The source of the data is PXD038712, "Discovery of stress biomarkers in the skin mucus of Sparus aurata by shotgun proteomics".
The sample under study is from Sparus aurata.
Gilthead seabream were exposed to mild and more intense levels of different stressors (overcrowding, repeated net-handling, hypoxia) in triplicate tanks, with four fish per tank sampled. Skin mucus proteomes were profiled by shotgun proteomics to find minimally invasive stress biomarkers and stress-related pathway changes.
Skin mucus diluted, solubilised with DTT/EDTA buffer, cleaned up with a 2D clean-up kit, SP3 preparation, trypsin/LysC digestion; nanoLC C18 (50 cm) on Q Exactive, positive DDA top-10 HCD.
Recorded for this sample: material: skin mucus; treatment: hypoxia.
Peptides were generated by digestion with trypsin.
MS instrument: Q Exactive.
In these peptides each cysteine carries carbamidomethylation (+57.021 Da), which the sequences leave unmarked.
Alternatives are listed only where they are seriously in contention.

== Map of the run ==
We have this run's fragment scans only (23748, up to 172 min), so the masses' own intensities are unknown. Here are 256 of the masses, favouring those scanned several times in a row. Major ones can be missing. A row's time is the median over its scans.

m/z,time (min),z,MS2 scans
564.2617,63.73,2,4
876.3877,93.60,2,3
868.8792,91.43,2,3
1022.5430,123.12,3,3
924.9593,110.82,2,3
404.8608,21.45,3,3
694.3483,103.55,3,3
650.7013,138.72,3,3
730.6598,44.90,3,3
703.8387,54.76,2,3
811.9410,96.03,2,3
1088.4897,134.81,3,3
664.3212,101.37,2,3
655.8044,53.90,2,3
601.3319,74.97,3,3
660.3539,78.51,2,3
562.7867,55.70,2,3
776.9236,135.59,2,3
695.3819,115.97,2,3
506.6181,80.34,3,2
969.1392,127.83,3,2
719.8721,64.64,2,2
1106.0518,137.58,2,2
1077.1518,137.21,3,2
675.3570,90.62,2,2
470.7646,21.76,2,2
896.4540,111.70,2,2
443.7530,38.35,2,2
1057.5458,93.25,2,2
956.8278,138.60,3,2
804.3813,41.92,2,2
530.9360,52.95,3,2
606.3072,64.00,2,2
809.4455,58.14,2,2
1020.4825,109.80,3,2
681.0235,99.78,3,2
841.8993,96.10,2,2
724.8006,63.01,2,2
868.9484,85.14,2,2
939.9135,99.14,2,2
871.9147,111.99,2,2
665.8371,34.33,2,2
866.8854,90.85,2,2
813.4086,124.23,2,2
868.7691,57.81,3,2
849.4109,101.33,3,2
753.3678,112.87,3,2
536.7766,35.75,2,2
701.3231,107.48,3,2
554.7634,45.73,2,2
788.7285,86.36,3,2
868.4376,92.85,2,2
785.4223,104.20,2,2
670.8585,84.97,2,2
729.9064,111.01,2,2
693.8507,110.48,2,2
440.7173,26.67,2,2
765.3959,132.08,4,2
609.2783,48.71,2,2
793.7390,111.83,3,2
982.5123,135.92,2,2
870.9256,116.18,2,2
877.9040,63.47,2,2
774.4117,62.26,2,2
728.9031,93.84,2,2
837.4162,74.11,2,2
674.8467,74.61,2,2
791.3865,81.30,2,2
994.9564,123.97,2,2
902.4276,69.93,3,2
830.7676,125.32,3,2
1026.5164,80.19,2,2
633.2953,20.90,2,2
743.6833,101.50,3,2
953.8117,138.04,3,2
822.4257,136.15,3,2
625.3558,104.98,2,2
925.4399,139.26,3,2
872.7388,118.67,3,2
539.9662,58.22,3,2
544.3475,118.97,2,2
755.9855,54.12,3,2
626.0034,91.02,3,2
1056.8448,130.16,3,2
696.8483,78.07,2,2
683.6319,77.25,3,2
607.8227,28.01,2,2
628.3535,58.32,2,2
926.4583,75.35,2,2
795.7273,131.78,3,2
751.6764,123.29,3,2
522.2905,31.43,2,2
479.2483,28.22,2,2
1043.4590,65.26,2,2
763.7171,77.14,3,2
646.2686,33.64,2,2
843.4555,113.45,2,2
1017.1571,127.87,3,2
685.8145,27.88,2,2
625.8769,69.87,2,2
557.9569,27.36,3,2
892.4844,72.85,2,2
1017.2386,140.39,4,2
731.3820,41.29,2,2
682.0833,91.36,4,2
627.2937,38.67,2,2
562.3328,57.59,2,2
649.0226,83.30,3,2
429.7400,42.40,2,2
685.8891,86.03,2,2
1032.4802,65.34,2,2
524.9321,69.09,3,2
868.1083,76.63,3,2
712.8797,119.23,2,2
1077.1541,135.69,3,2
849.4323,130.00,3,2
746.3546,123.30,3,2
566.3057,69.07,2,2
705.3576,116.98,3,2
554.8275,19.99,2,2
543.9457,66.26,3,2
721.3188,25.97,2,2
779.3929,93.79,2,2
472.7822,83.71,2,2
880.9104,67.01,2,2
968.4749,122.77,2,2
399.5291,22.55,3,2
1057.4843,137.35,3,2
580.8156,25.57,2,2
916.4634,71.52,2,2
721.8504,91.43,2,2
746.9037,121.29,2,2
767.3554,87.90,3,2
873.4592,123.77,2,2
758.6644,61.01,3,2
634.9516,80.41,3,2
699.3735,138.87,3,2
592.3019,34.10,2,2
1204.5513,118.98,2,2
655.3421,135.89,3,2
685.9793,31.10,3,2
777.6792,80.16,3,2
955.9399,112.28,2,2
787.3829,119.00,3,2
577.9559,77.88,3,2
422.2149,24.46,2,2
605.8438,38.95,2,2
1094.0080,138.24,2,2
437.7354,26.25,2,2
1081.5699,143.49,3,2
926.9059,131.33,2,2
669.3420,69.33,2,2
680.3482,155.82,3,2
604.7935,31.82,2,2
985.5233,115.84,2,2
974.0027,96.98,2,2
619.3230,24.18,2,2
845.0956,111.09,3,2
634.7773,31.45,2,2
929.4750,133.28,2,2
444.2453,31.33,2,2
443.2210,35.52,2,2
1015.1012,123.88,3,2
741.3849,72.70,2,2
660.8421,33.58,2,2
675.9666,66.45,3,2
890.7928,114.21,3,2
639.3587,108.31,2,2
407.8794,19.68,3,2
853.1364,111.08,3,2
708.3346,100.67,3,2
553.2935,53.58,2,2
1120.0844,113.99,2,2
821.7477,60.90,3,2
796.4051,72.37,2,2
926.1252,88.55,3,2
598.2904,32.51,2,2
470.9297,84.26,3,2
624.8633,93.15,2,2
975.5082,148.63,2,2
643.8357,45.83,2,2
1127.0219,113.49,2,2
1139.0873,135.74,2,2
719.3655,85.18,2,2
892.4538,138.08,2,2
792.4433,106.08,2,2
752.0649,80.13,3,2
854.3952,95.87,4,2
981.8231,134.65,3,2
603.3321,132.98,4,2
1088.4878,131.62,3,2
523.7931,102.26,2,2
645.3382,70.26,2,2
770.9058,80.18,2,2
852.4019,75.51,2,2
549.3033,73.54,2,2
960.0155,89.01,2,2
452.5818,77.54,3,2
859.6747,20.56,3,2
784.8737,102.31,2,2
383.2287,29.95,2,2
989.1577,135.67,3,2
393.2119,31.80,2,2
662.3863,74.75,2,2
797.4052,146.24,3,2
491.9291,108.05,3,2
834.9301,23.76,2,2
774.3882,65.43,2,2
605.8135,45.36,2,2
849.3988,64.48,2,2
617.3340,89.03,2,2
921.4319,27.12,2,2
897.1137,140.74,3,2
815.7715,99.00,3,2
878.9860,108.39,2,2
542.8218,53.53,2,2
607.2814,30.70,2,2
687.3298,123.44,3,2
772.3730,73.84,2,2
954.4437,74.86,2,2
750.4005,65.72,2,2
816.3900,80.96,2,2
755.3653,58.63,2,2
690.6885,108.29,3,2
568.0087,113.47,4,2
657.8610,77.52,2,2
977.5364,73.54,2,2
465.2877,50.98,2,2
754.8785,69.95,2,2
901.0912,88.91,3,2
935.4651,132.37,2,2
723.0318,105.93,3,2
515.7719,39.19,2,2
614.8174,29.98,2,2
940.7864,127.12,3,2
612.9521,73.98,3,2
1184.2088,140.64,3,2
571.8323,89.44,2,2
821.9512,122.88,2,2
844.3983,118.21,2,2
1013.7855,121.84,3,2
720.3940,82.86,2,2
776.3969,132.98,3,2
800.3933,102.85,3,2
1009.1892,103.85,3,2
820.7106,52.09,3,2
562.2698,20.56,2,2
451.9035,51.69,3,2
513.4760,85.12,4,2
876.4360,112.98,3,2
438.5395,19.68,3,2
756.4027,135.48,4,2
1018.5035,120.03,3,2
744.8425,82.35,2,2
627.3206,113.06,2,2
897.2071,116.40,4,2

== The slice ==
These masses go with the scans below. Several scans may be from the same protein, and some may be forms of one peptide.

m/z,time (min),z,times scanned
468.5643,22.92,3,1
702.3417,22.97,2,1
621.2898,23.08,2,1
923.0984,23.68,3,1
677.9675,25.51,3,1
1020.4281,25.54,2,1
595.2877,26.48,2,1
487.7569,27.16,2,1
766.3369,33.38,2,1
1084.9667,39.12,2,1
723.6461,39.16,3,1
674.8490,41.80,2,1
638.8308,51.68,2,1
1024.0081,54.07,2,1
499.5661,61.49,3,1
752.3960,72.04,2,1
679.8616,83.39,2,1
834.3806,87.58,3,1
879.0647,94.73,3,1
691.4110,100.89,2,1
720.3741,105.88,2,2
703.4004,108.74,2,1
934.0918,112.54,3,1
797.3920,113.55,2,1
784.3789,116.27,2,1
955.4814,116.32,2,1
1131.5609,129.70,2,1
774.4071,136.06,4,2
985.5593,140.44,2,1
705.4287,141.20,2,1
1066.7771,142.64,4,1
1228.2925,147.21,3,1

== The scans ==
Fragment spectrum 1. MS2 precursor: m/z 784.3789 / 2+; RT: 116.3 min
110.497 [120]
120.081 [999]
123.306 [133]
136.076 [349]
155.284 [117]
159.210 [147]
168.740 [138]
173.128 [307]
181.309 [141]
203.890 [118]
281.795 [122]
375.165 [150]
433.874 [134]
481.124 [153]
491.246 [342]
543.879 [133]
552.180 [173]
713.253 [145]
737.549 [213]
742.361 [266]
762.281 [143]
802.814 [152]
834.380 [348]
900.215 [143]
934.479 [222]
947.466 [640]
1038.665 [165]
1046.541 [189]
Peptide: SGFTEVLDEVAASDK
Probability: 90%
Also possible: none in contention
Annotation:
y5 491.246
y8 834.380
y9 947.466
y10 1046.541
b4-H2O 375.165
Imm-F 120.081

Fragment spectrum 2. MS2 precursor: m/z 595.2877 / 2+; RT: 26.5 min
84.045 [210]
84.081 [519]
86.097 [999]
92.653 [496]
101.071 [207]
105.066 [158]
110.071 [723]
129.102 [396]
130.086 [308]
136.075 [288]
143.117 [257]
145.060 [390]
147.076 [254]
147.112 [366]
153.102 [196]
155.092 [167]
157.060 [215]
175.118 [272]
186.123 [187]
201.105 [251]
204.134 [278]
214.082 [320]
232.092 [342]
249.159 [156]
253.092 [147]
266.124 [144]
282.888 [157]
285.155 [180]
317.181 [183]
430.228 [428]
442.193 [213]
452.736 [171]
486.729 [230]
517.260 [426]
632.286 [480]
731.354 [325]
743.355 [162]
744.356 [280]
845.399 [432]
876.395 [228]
Peptide: SSGLNVDSPEGK
Probability: 99%
Also possible: none in contention
Annotation:
y1 147.112
y2 204.134
y4 430.228
y5 517.260
y6 632.286
y7 731.354
y8 845.399
b3 232.092
y1-H2O 129.102
y1-NH3 130.086
y2-H2O 186.123
b2-H2O 157.060
b3-H2O 214.082
b5-NH3 442.193
a2 147.076
internal-SG 145.060
internal-GLN 285.155
Imm-E-H2O 84.045
Imm-K-NH3 84.081
Imm-L/I 86.097

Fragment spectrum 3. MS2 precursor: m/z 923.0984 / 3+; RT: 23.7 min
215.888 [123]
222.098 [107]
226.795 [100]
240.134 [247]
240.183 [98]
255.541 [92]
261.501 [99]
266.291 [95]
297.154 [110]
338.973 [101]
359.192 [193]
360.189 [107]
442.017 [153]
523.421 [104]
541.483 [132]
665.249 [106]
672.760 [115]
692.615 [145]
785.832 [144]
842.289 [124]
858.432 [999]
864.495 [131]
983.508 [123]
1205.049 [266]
Peptide: unknown

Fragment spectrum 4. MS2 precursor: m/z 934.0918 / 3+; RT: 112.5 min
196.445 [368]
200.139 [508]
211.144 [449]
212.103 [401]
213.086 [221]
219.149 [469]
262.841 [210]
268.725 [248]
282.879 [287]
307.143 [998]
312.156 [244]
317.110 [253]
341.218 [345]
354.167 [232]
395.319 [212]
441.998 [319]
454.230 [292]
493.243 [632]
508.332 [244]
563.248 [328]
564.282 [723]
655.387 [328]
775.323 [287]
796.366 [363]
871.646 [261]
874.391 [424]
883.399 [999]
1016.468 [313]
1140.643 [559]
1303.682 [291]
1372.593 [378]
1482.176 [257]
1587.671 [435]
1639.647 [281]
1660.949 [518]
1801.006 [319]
Peptide: FVSDNPDVPIENTTDCLSTMASVCK
Probability: 90%
Also possible: none in contention
Annotation:
y2 307.143
y4 493.243
y5 564.282
y7 796.366
y8 883.399
y12 1372.593
y14 1587.671
b5 563.248
b7 775.323
b8 874.391
a2 219.149
internal-PI 211.144
internal-NP 212.103
internal-PD 213.086
internal-PDV 312.156
internal-SDN 317.110
internal-PIEN 454.230

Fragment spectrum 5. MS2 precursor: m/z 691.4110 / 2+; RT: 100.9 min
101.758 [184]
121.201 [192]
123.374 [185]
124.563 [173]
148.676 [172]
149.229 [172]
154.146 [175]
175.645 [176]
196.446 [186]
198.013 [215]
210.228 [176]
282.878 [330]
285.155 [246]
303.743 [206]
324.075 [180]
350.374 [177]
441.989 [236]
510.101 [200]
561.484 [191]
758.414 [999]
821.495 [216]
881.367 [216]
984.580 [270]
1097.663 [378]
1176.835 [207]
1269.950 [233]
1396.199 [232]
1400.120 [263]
Peptide: NAVLLIPGALGSTR
Probability: 60%
Also possible: other (40%)
Annotation:
y8 758.414
y10 984.580
y11 1097.663
b3 285.155

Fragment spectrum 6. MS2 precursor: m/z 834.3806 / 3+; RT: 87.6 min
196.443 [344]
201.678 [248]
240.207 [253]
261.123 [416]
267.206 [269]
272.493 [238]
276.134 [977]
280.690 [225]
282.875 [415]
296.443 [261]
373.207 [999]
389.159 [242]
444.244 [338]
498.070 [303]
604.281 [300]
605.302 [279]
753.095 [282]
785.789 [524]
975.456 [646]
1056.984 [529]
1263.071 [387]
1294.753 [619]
Peptide: no confident match

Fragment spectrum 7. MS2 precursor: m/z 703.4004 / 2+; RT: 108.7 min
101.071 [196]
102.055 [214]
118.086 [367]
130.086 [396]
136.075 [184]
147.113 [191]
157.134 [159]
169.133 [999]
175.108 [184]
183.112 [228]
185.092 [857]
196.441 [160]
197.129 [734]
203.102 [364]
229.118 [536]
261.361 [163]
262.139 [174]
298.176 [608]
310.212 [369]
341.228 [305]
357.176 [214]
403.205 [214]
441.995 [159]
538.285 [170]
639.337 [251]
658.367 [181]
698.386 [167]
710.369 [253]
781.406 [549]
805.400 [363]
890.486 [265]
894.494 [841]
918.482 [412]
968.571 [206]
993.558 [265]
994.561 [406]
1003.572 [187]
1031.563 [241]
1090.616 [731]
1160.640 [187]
Peptide: TTLPVIAATYLDK
Probability: 99%
Also possible: none in contention
Annotation:
y1 147.113
y2 262.139
y4 538.285
y5 639.337
y6 710.369
y7 781.406
y8 894.494
y9 993.558
y10 1090.616
b2 203.102
y1-NH3 130.086
b2-H2O 185.092
b3-H2O 298.176
a2 175.108
internal-PV-CO 169.133
internal-PV 197.129
internal-LD 229.118
internal-LPV 310.212
Imm-Y 136.075

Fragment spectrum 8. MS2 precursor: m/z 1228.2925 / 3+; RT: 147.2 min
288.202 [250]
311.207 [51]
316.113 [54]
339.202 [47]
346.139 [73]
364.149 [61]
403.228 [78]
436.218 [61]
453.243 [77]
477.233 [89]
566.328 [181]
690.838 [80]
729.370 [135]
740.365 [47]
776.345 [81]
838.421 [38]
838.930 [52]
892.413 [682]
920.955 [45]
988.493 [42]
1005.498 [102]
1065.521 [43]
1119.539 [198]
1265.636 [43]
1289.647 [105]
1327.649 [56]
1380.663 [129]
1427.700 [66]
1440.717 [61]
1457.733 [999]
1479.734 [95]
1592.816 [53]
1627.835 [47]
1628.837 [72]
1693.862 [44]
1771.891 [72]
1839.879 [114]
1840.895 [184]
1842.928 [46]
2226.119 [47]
Peptide: DTFLKPDFTSLDVLTFAGSGIPAGINIPNYDDIR
Probability: 99%
Also possible: none in contention
Annotation:
y2 288.202
y3 403.228
y7 892.413
y8 1005.498
y9 1119.539
y11 1289.647
y13 1457.733
y13^2 729.370
y15 1627.835
y17 1771.891
y18 1842.928
b3 364.149
b4 477.233
b9 1065.521
b11 1265.636
b12 1380.663
b12^2 690.838
b13 1479.734
b13^2 740.365
b14 1592.816
b15 1693.862
b21 2226.119
y13-NH3 1440.717
b3-H2O 346.139
b15-H2O^2 838.421
internal-GIPA 339.202
internal-PAGIN 453.243
internal-PAGINI 566.328
b15-H2O^2 M+1 838.930
y15 M+1 1628.837

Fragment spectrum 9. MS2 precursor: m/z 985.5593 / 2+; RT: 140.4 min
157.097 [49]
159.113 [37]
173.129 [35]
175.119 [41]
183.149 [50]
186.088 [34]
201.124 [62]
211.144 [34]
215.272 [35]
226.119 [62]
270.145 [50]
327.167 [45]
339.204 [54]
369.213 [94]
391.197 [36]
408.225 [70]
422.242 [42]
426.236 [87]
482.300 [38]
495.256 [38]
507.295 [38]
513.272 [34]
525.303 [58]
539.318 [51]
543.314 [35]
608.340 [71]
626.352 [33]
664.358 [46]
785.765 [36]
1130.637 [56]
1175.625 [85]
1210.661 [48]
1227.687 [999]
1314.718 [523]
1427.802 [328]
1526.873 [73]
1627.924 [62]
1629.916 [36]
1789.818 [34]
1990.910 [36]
Peptide: GVSVTVLSPPITALFQGQR
Probability: 45%
Also possible: GVSVTVLSPPITAIFQGQR (45%)
The I/L forms fit the peaks equally well.
Annotation, taking the likeliest candidate:
y1 175.119
y10 1130.637
y11 1227.687
y12 1314.718
y13 1427.802
y14 1526.873
y15 1627.924
b2 157.097
b6 543.314
y11-NH3 1210.661
b3-H2O 226.119
b5-H2O 426.236
b6-H2O 525.303
internal-VT-CO 173.129
internal-PI-CO 183.149
internal-QG 186.088
internal-VT 201.124
internal-PI 211.144

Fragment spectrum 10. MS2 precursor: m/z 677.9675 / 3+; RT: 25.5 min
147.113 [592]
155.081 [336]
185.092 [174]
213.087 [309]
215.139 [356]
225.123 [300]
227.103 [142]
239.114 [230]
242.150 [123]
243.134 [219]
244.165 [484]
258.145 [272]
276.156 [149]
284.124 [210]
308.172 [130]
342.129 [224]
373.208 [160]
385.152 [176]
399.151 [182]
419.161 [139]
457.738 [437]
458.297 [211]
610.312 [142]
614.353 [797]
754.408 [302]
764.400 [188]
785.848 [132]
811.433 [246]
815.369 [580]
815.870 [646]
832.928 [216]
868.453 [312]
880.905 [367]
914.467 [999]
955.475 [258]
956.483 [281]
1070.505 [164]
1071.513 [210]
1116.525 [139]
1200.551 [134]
Peptide: ELCPDETASDPAARNEEK
Probability: 90%
Also possible: none in contention
Annotation:
y1 147.113
y2 276.156
y8 914.467
y8^2 457.738
y10 1116.525
y15^2 815.369
b2 243.134
y2-H2O 258.145
b2-H2O 225.123
b3-H2O 385.152
a2 215.139
internal-DPA 284.124
internal-PDE 342.129
y15^2 M+1 815.870

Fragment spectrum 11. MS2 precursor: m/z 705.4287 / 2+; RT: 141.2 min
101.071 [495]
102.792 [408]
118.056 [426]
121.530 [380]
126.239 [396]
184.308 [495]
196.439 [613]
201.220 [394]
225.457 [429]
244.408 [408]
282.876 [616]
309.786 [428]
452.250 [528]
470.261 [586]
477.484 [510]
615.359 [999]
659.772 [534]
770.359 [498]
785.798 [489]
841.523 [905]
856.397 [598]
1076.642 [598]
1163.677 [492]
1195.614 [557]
Peptide: EVQLVLIPPFVR
Probability: 90%
Also possible: none in contention
Annotation:
y5 615.359
y7 841.523
b4 470.261
b4-H2O 452.250
Imm-Q 101.071

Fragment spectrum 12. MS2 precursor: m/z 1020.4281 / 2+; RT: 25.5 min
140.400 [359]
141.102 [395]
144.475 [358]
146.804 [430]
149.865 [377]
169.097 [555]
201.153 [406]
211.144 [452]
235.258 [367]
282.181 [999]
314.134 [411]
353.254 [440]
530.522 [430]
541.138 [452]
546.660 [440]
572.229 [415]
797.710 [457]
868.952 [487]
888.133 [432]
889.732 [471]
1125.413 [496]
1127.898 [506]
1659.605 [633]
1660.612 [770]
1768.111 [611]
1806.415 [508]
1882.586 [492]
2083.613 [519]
Peptide: APLVASDSSSSGGSDSEEDDK
Probability: 60%
Also possible: other (40%)
Annotation:
y11 1125.413
y17 1659.605
b2 169.097
b3 282.181
a2 141.102
y17 M+1 1660.612

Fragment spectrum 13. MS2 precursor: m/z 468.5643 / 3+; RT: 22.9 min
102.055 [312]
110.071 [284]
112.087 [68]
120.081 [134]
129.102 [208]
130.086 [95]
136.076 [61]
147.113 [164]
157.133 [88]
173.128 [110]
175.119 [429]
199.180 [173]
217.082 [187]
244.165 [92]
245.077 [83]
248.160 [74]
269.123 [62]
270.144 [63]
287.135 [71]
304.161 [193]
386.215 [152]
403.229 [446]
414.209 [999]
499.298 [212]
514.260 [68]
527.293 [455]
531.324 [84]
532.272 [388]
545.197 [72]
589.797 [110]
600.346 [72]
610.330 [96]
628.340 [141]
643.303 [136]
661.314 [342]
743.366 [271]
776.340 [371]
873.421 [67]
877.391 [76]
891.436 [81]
Peptide: RAGELTDEEVER
Probability: 99%
Also possible: none in contention
Annotation:
y1 175.119
y2 304.161
y3 403.229
y4 532.272
y5 661.314
y6 776.340
y7 877.391
b4 414.209
b5 527.293
b6 628.340
b7 743.366
y2-NH3 287.135
y4-H2O 514.260
y5-H2O 643.303
b6-H2O 610.330
a4 386.215
a5 499.298
a6 600.346
internal-TD 217.082
internal-DE 245.077
Imm-E 102.055
Imm-R-NH3 112.087

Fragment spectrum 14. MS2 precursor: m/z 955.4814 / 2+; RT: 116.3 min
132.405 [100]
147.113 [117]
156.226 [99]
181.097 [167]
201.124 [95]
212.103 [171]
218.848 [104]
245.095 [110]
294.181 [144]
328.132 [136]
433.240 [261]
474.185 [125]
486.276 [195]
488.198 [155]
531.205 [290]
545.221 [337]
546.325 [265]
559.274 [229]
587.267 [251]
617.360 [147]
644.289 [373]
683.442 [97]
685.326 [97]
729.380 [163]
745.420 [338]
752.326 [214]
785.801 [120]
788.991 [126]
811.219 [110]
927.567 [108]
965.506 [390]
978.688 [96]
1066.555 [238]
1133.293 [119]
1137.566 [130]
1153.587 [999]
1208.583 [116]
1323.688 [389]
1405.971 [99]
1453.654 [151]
Peptide: unassigned

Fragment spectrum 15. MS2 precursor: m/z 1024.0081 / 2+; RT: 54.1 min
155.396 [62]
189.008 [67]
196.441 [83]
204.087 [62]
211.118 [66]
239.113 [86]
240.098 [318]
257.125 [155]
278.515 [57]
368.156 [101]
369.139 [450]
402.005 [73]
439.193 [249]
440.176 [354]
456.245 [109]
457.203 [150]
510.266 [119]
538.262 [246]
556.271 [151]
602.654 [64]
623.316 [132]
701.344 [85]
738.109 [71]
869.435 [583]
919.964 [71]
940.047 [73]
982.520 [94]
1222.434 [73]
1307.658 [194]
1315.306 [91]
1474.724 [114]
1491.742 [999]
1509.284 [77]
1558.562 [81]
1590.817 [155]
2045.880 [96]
Peptide: QQEAVPSPNNLPASTGPPDK
Probability: 90%
Also possible: none in contention
Annotation:
y4 456.245
y7 701.344
y9 869.435
y10 982.520
y13 1307.658
y15 1491.742
y16 1590.817
b2 257.125
b4 457.203
b5 556.271
y15-NH3 1474.724
b2-H2O 239.113
b2-NH3 240.098
b3-H2O 368.156
b3-NH3 369.139
b4-H2O 439.193
b4-NH3 440.176
b5-H2O 538.262
internal-PSPNNL 623.316

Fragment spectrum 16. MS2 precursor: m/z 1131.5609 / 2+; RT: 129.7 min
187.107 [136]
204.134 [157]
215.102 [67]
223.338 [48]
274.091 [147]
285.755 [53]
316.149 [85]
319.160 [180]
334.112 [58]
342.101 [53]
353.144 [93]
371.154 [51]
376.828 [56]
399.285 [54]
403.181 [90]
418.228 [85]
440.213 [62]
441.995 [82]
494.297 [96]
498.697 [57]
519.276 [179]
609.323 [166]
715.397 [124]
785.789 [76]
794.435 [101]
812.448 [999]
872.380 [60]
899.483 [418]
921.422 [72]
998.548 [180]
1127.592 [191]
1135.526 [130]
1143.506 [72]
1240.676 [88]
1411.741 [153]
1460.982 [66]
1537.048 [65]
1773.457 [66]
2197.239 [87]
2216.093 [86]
Peptide: DVSSLDSFGNLEVSPPVTVN[Deamidated]GK
Probability: 99%
Also possible: none in contention
Annotation:
y2 204.134
y3 319.160
y4 418.228
y5 519.276
y7 715.397
y8 812.448
y9 899.483
y10 998.548
y11 1127.592
y12 1240.676
y14 1411.741
b2 215.102
b11 1135.526
y8-H2O 794.435
b4-H2O 371.154
a2 187.107
internal-SLD 316.149
internal-SSLD 403.181
internal-PPVTV 494.297
internal-PPVTVN[Deamidated] 609.323

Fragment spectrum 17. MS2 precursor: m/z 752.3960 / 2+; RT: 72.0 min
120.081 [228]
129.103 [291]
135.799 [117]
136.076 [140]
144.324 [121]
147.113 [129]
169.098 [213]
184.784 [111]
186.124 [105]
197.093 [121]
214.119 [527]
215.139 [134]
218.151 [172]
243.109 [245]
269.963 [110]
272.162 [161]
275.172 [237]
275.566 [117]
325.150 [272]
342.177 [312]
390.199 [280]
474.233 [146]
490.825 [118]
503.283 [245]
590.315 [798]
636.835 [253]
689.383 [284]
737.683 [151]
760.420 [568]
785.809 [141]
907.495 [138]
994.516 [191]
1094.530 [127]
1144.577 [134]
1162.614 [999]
Peptide: unassigned

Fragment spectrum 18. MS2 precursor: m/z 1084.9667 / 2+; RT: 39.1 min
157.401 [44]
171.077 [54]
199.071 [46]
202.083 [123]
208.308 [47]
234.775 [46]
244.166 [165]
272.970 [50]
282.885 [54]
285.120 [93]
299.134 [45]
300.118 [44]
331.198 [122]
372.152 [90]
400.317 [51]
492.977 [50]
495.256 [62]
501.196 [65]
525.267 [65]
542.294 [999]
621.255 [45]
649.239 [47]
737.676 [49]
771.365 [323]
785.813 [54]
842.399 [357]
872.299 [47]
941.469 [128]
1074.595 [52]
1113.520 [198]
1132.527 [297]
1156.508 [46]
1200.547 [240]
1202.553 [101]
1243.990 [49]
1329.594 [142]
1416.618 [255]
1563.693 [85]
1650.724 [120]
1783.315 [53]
Peptide: NSTSESFSESGDVAGGDPNSPK
Probability: 99%
Also possible: none in contention
Annotation:
y2 244.166
y3 331.198
y5 542.294
y8 771.365
y9 842.399
y10 941.469
y12 1113.520
y13 1200.547
y14 1329.594
y15 1416.618
y16 1563.693
y17 1650.724
b2 202.083
y5-NH3 525.267
b3-H2O 285.120
b4-H2O 372.152
b5-H2O 501.196
internal-PNS 299.134

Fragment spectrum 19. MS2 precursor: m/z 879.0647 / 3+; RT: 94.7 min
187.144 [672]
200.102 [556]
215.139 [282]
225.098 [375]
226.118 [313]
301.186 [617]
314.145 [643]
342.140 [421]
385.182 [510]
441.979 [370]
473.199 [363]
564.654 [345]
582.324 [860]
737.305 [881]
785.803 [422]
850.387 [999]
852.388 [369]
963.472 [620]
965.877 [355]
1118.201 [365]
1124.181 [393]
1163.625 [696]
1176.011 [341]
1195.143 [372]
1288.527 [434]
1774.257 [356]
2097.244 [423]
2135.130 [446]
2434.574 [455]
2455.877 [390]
Peptide: AQNAPCVTECVEAGNALLGCNMQK
Probability: 90%
Also possible: none in contention
Annotation:
y6 737.305
y7 850.387
y8 963.472
b2 200.102
b3 314.145
b4 385.182

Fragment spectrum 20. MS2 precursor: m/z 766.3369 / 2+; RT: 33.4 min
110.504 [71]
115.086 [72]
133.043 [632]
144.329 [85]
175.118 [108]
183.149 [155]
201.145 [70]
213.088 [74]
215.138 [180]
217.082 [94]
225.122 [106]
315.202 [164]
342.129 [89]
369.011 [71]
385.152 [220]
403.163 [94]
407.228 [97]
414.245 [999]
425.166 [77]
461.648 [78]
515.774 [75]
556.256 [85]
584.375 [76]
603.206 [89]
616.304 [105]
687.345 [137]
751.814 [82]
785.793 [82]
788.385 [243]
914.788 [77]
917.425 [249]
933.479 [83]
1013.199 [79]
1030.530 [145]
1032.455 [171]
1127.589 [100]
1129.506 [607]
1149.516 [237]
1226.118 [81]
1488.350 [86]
Peptide: ELCPDETASDPAAR
Probability: 99%
Also possible: none in contention
Annotation:
y1 175.118
y4 414.245
y6 616.304
y7 687.345
y8 788.385
y9 917.425
y10 1032.455
y11 1129.506
b3 403.163
y11-H2O^2 556.256
b2-H2O 225.122
b3-H2O 385.152
a2 215.138
internal-PD 213.088
internal-PDE 342.129
Imm-C(cam) 133.043

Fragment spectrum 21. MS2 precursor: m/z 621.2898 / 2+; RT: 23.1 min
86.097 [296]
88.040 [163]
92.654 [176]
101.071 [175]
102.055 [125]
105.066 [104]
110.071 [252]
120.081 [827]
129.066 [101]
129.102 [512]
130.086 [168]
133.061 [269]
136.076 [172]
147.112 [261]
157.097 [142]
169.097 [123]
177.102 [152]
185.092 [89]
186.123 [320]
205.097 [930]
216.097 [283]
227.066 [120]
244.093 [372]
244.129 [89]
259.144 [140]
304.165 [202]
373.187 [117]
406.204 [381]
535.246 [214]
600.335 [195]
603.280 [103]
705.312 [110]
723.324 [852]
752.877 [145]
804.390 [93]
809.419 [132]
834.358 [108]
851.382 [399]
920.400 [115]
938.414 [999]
Peptide: FGVSQTSEGSSR
Probability: 99%
Also possible: none in contention
Annotation:
y4 406.204
y5 535.246
y7 723.324
y8 851.382
y9 938.414
b2 205.097
b3 304.165
y7-H2O 705.312
y8-NH3 834.358
y9-H2O 920.400
b4-H2O 373.187
b6-NH3 603.280
a2 177.102
internal-GV-CO 129.102
internal-GV 157.097
internal-SQ 216.097
internal-GVS 244.129
Imm-Q 101.071
Imm-E 102.055
Imm-F 120.081

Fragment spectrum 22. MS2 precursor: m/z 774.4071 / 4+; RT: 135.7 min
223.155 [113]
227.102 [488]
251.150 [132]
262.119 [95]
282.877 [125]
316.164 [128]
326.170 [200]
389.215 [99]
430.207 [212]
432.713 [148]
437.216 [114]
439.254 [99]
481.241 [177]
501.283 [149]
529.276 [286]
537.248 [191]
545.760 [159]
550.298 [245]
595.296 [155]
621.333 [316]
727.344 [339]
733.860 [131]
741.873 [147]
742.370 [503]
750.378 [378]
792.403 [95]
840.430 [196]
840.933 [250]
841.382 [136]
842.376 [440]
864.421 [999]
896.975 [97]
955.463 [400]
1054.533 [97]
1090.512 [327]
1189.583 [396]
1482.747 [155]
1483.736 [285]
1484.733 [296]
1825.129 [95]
Peptide: HIADLAENPEVILPVPAFNVIN[Deamidated]GGSHAGNK
Probability: 98%
Also possible: none in contention
Annotation:
y4 389.215
y8 727.344
y9 842.376
y10 955.463
y11 1054.533
y15 1483.736
y15^2 742.370
y17^2 840.430
y18^2 896.975
b2 251.150
b4 437.216
b5 550.298
b6 621.333
b7 750.378
b8 864.421
b8^2 432.713
b9^2 481.241
b10 1090.512
b10^2 545.760
b11 1189.583
b11^2 595.296
y15-NH3^2 733.860
b10-NH3^2 537.248
a2 223.155
internal-PE 227.102
internal-FN 262.119
internal-PAF 316.164
internal-PEV 326.170
internal-PAFN 430.207
internal-PEVI 439.254
internal-PAFNV 529.276
y17^2 M+1 840.933
y15 M+1 1484.733

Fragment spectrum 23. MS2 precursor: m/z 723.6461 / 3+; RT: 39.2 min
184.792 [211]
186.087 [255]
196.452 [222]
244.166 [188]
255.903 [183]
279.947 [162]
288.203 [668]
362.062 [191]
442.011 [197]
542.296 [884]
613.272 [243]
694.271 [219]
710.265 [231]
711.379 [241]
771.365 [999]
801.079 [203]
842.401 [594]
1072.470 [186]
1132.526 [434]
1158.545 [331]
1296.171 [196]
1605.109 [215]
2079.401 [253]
The same neutral mass as scan 18, at another charge and at about the same time. Recurring here: that scan's y2, y5, y8 and y9.
Peptide: NSTSESFSESGDVAGGDPNSPK
Probability: 60%
Also possible: other (40%)
Annotation:
y2 244.166
y5 542.296
y8 771.365
y9 842.401
internal-AGG 186.087

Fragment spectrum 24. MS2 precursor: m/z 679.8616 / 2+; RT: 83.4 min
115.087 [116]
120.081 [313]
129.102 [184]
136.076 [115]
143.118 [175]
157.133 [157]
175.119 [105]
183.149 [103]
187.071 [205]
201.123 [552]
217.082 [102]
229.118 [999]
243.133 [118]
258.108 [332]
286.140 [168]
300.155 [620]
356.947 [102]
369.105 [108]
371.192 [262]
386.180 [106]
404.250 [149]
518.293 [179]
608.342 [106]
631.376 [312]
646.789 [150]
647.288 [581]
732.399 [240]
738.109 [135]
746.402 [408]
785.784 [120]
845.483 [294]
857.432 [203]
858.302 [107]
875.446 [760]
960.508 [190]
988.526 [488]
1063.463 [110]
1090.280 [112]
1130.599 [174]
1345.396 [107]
Peptide: LDAALEDLNGSLK
Probability: 99%
Also possible: none in contention
Annotation:
y4 404.250
y5 518.293
y6 631.376
y7 746.402
y8 875.446
y9 988.526
y11 1130.599
b2 229.118
b3 300.155
b4 371.192
y1-H2O 129.102
y8-H2O 857.432
a2 201.123
internal-DA 187.071
internal-LE 243.133
internal-DAA 258.108

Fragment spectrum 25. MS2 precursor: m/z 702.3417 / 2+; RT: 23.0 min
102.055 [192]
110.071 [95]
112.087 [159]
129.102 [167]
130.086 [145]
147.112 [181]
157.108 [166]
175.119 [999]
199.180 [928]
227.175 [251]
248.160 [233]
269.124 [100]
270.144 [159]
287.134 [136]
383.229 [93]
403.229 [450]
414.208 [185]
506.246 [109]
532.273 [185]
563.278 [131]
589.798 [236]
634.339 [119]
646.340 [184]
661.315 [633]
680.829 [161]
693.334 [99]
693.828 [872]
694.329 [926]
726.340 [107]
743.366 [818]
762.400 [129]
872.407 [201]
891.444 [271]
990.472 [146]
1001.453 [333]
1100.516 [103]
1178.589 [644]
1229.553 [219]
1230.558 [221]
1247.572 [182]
The same neutral mass as scan 13, at another charge and at about the same time. Shared peaks include that scan's b4, b7, y1, y3, y4 and y5.
Peptide: RAGELTDEEVER
Probability: 99%
Also possible: none in contention
Annotation:
y1 175.119
y3 403.229
y4 532.273
y5 661.315
y8 990.472
y11 1247.572
b4 414.208
b7 743.366
b8 872.407
b9 1001.453
b10 1100.516
b11 1229.553
y1-H2O 157.108
y2-NH3 287.134
b7-NH3 726.340
p-H2O^2 693.334
p-NH3^2 693.828
Imm-E 102.055
Imm-R-NH3 112.087
p-NH3^2 M+1 694.329
b11 M+1 1230.558

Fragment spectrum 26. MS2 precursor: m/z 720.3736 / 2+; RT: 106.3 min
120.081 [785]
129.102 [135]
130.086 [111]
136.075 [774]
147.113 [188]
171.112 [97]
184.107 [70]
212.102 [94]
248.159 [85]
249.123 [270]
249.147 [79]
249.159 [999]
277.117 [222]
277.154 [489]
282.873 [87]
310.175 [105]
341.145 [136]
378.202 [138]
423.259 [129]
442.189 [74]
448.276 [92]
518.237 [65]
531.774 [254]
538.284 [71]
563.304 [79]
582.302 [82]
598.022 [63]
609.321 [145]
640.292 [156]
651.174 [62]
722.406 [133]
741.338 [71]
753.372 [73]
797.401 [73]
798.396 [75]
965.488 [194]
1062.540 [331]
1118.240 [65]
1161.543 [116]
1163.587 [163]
Peptide: YITPNELADLYK
Probability: 99%
Also possible: none in contention
Annotation:
y1 147.113
y2 310.175
y3 423.259
y4 538.284
y5 609.321
y6 722.406
y8 965.488
y9 1062.540
y9^2 531.774
y10 1163.587
y10^2 582.302
b2 277.154
b3 378.202
y1-H2O 129.102
y1-NH3 130.086
a2 249.159
internal-PN-CO 184.107
internal-PN 212.102
internal-PNE 341.145
internal-TPNE 442.189
internal-PNELAD 640.292
Imm-Y 136.075

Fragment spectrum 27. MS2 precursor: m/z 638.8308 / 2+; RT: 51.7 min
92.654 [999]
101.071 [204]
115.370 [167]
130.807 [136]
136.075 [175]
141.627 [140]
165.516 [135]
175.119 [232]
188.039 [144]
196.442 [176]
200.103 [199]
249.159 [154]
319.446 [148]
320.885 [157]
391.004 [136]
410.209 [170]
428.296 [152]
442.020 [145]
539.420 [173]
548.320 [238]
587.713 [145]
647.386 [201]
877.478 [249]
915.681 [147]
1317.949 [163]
Peptide: AGAAETEVPLYR
Probability: 90%
Also possible: none in contention
Annotation:
y1 175.119
y4 548.320
y5 647.386
y7 877.478
b3 200.103
a2 101.071
Imm-Y 136.075

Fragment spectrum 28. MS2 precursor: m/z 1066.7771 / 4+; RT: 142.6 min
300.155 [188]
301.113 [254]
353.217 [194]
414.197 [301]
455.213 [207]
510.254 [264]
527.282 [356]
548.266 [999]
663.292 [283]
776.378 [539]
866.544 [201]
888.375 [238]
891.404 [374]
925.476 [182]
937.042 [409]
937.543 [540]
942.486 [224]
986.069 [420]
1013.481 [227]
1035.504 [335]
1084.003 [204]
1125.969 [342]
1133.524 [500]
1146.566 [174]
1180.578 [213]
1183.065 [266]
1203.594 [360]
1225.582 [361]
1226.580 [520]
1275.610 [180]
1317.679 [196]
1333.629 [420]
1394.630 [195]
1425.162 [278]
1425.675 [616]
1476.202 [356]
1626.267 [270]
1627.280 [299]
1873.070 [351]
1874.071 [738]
Peptide: unidentified

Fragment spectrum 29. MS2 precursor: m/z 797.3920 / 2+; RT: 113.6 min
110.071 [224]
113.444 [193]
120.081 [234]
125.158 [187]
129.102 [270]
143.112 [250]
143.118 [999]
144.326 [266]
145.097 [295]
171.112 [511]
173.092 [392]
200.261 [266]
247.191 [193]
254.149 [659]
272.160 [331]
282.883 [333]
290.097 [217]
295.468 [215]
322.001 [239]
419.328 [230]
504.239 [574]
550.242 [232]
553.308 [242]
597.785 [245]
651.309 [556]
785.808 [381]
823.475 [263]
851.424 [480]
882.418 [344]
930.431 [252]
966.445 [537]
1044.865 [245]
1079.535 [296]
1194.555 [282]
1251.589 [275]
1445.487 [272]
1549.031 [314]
Peptide: GLTAGDLDSIFNQDK
Probability: 99%
Also possible: none in contention
Annotation:
y4 504.239
y5 651.309
y7 851.424
y8 966.445
y9 1079.535
y10 1194.555
y10^2 597.785
y11 1251.589
b2 171.112
b3 272.160
y1-H2O 129.102
b3-H2O 254.149
a2 143.118
internal-TA-CO 145.097
internal-TA 173.092
Imm-F 120.081

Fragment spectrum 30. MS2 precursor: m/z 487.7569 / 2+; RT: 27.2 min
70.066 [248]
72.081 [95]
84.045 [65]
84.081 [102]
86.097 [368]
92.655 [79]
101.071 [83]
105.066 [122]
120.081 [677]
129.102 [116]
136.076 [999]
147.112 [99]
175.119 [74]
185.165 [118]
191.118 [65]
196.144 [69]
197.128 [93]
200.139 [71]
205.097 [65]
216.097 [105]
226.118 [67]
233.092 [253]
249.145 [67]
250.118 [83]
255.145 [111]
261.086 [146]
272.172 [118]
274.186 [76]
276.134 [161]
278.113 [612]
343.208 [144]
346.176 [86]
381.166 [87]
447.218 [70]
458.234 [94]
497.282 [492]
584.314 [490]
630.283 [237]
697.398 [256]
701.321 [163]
Peptide: YNISPQPR
Probability: 99%
Also possible: none in contention
Annotation:
y1 175.119
y2 272.172
y4 497.282
y4^2 249.145
y5 584.314
y6 697.398
b2 278.113
y2-NH3 255.145
b2-NH3 261.086
a2 250.118
internal-PQ 226.118
Imm-P 70.066
Imm-Q-NH3 84.045
Imm-L/I 86.097
Imm-Q 101.071
Imm-Y 136.076

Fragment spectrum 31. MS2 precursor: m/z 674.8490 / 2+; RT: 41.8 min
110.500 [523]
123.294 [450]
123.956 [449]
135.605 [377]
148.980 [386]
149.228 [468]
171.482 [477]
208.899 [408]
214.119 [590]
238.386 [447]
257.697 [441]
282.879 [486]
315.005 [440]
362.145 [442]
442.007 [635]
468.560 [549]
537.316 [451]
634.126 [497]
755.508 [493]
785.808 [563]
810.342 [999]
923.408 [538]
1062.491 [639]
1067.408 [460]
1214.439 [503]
Peptide: GGVVLISGTGSNCK
Probability: 60%
Also possible: other (40%)
Annotation:
y8 810.342
y9 923.408
b3 214.119

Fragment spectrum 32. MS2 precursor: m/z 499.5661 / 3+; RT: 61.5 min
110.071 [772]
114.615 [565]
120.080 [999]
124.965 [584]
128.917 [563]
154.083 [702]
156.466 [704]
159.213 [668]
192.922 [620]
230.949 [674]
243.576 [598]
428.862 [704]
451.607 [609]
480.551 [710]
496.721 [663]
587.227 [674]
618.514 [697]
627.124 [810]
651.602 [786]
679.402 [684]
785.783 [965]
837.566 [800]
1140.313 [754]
Peptide: unidentified

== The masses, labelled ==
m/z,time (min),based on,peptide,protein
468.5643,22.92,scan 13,RAGELTDEEVER,RPS18
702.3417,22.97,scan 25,RAGELTDEEVER,RPS18
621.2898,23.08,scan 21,FGVSQTSEGSSR,PPP6R2
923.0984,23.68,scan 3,no label,-
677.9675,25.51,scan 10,ELCPDETASDPAARNEEK,Apolipoprotein M (A0A671U4N2)
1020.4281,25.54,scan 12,APLVASDSSSSGGSDSEEDDK (uncertain),"PPP6R2, if the peptide is right"
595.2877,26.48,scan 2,SSGLNVDSPEGK,rab11fip1a
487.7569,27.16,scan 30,YNISPQPR,PADI1
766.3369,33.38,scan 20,ELCPDETASDPAAR,Apolipoprotein M (A0A671U4N2)
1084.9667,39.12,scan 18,NSTSESFSESGDVAGGDPNSPK,pdcd4a
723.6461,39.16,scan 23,NSTSESFSESGDVAGGDPNSPK (uncertain),"pdcd4a, if the peptide is right"
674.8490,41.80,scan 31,GGVVLISGTGSNCK (uncertain),"NAGK, if the peptide is right"
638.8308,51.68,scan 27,AGAAETEVPLYR,a variant or close relative of eno1b
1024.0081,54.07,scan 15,QQEAVPSPNNLPASTGPPDK,Serine/threonine-protein phosphatase (A0A671XG56)
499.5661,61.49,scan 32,no label,-
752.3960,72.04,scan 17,no label,-
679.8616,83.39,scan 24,LDAALEDLNGSLK,gstt1b
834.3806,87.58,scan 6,no label,-
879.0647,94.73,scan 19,AQNAPCVTECVEAGNALLGCNMQK,von Willebrand factor A domain-containing protein 5A-like (A0A671W736)
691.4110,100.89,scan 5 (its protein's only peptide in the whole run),NAVLLIPGALGSTR (uncertain),"BPHL, if the peptide is right (rests on one peptide)"
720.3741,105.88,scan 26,YITPNELADLYK,eno1b
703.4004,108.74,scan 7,TTLPVIAATYLDK,Complement C3-like (A0A671YQN5)
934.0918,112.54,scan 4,FVSDNPDVPIENTTDCLSTMASVCK,Family with sequence similarity 49 member Ba (A0A671USI8)
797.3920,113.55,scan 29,GLTAGDLDSIFNQDK,rab11fip1a
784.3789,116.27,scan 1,SGFTEVLDEVAASDK,NAGK
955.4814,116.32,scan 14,no label,-
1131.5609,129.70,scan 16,DVSSLDSFGNLEVSPPVTVN[Deamidated]GK,PADI1
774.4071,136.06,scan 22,HIADLAENPEVILPVPAFNVIN[Deamidated]GGSHAGNK,eno1b
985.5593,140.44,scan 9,GVSVTVLSPPITALFQGQR (I or L uncertain),von Willebrand factor A domain-containing protein 5A-like (A0A671W736)
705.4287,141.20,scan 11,EVQLVLIPPFVR,TBC1D4
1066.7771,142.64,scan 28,no label,-
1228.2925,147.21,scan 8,DTFLKPDFTSLDVLTFAGSGIPAGINIPNYDDIR,DPP3

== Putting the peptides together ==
- Scans 2 and 29: 2 peptides of Rab11 family-interacting protein 1-like (rab11fip1a, A0A671U9P5). These scans cover residues 253-264 and 950-964 of its 1234 residues.
- Scans 9 and 19: 2 peptides of von Willebrand factor A domain-containing protein 5A-like (LOC115566878, A0A671W736). These scans cover residues 476-494 and 730-753 of its 758 residues.
- Scans 10 and 20: 2 peptides of Apolipoprotein M (A0A671U4N2). These scans cover residues 147-164 of its 170 residues.
- Scans 16 and 30: 2 peptides of protein-arginine deiminase (PADI1, A0A671YIK1). These scans cover residues 71-78 and 428-449 of its 696 residues.
- Scans 22, 26 and 27: 3 peptides of phosphopyruvate hydratase (eno1b, A0A671XLL4) or of its close relatives.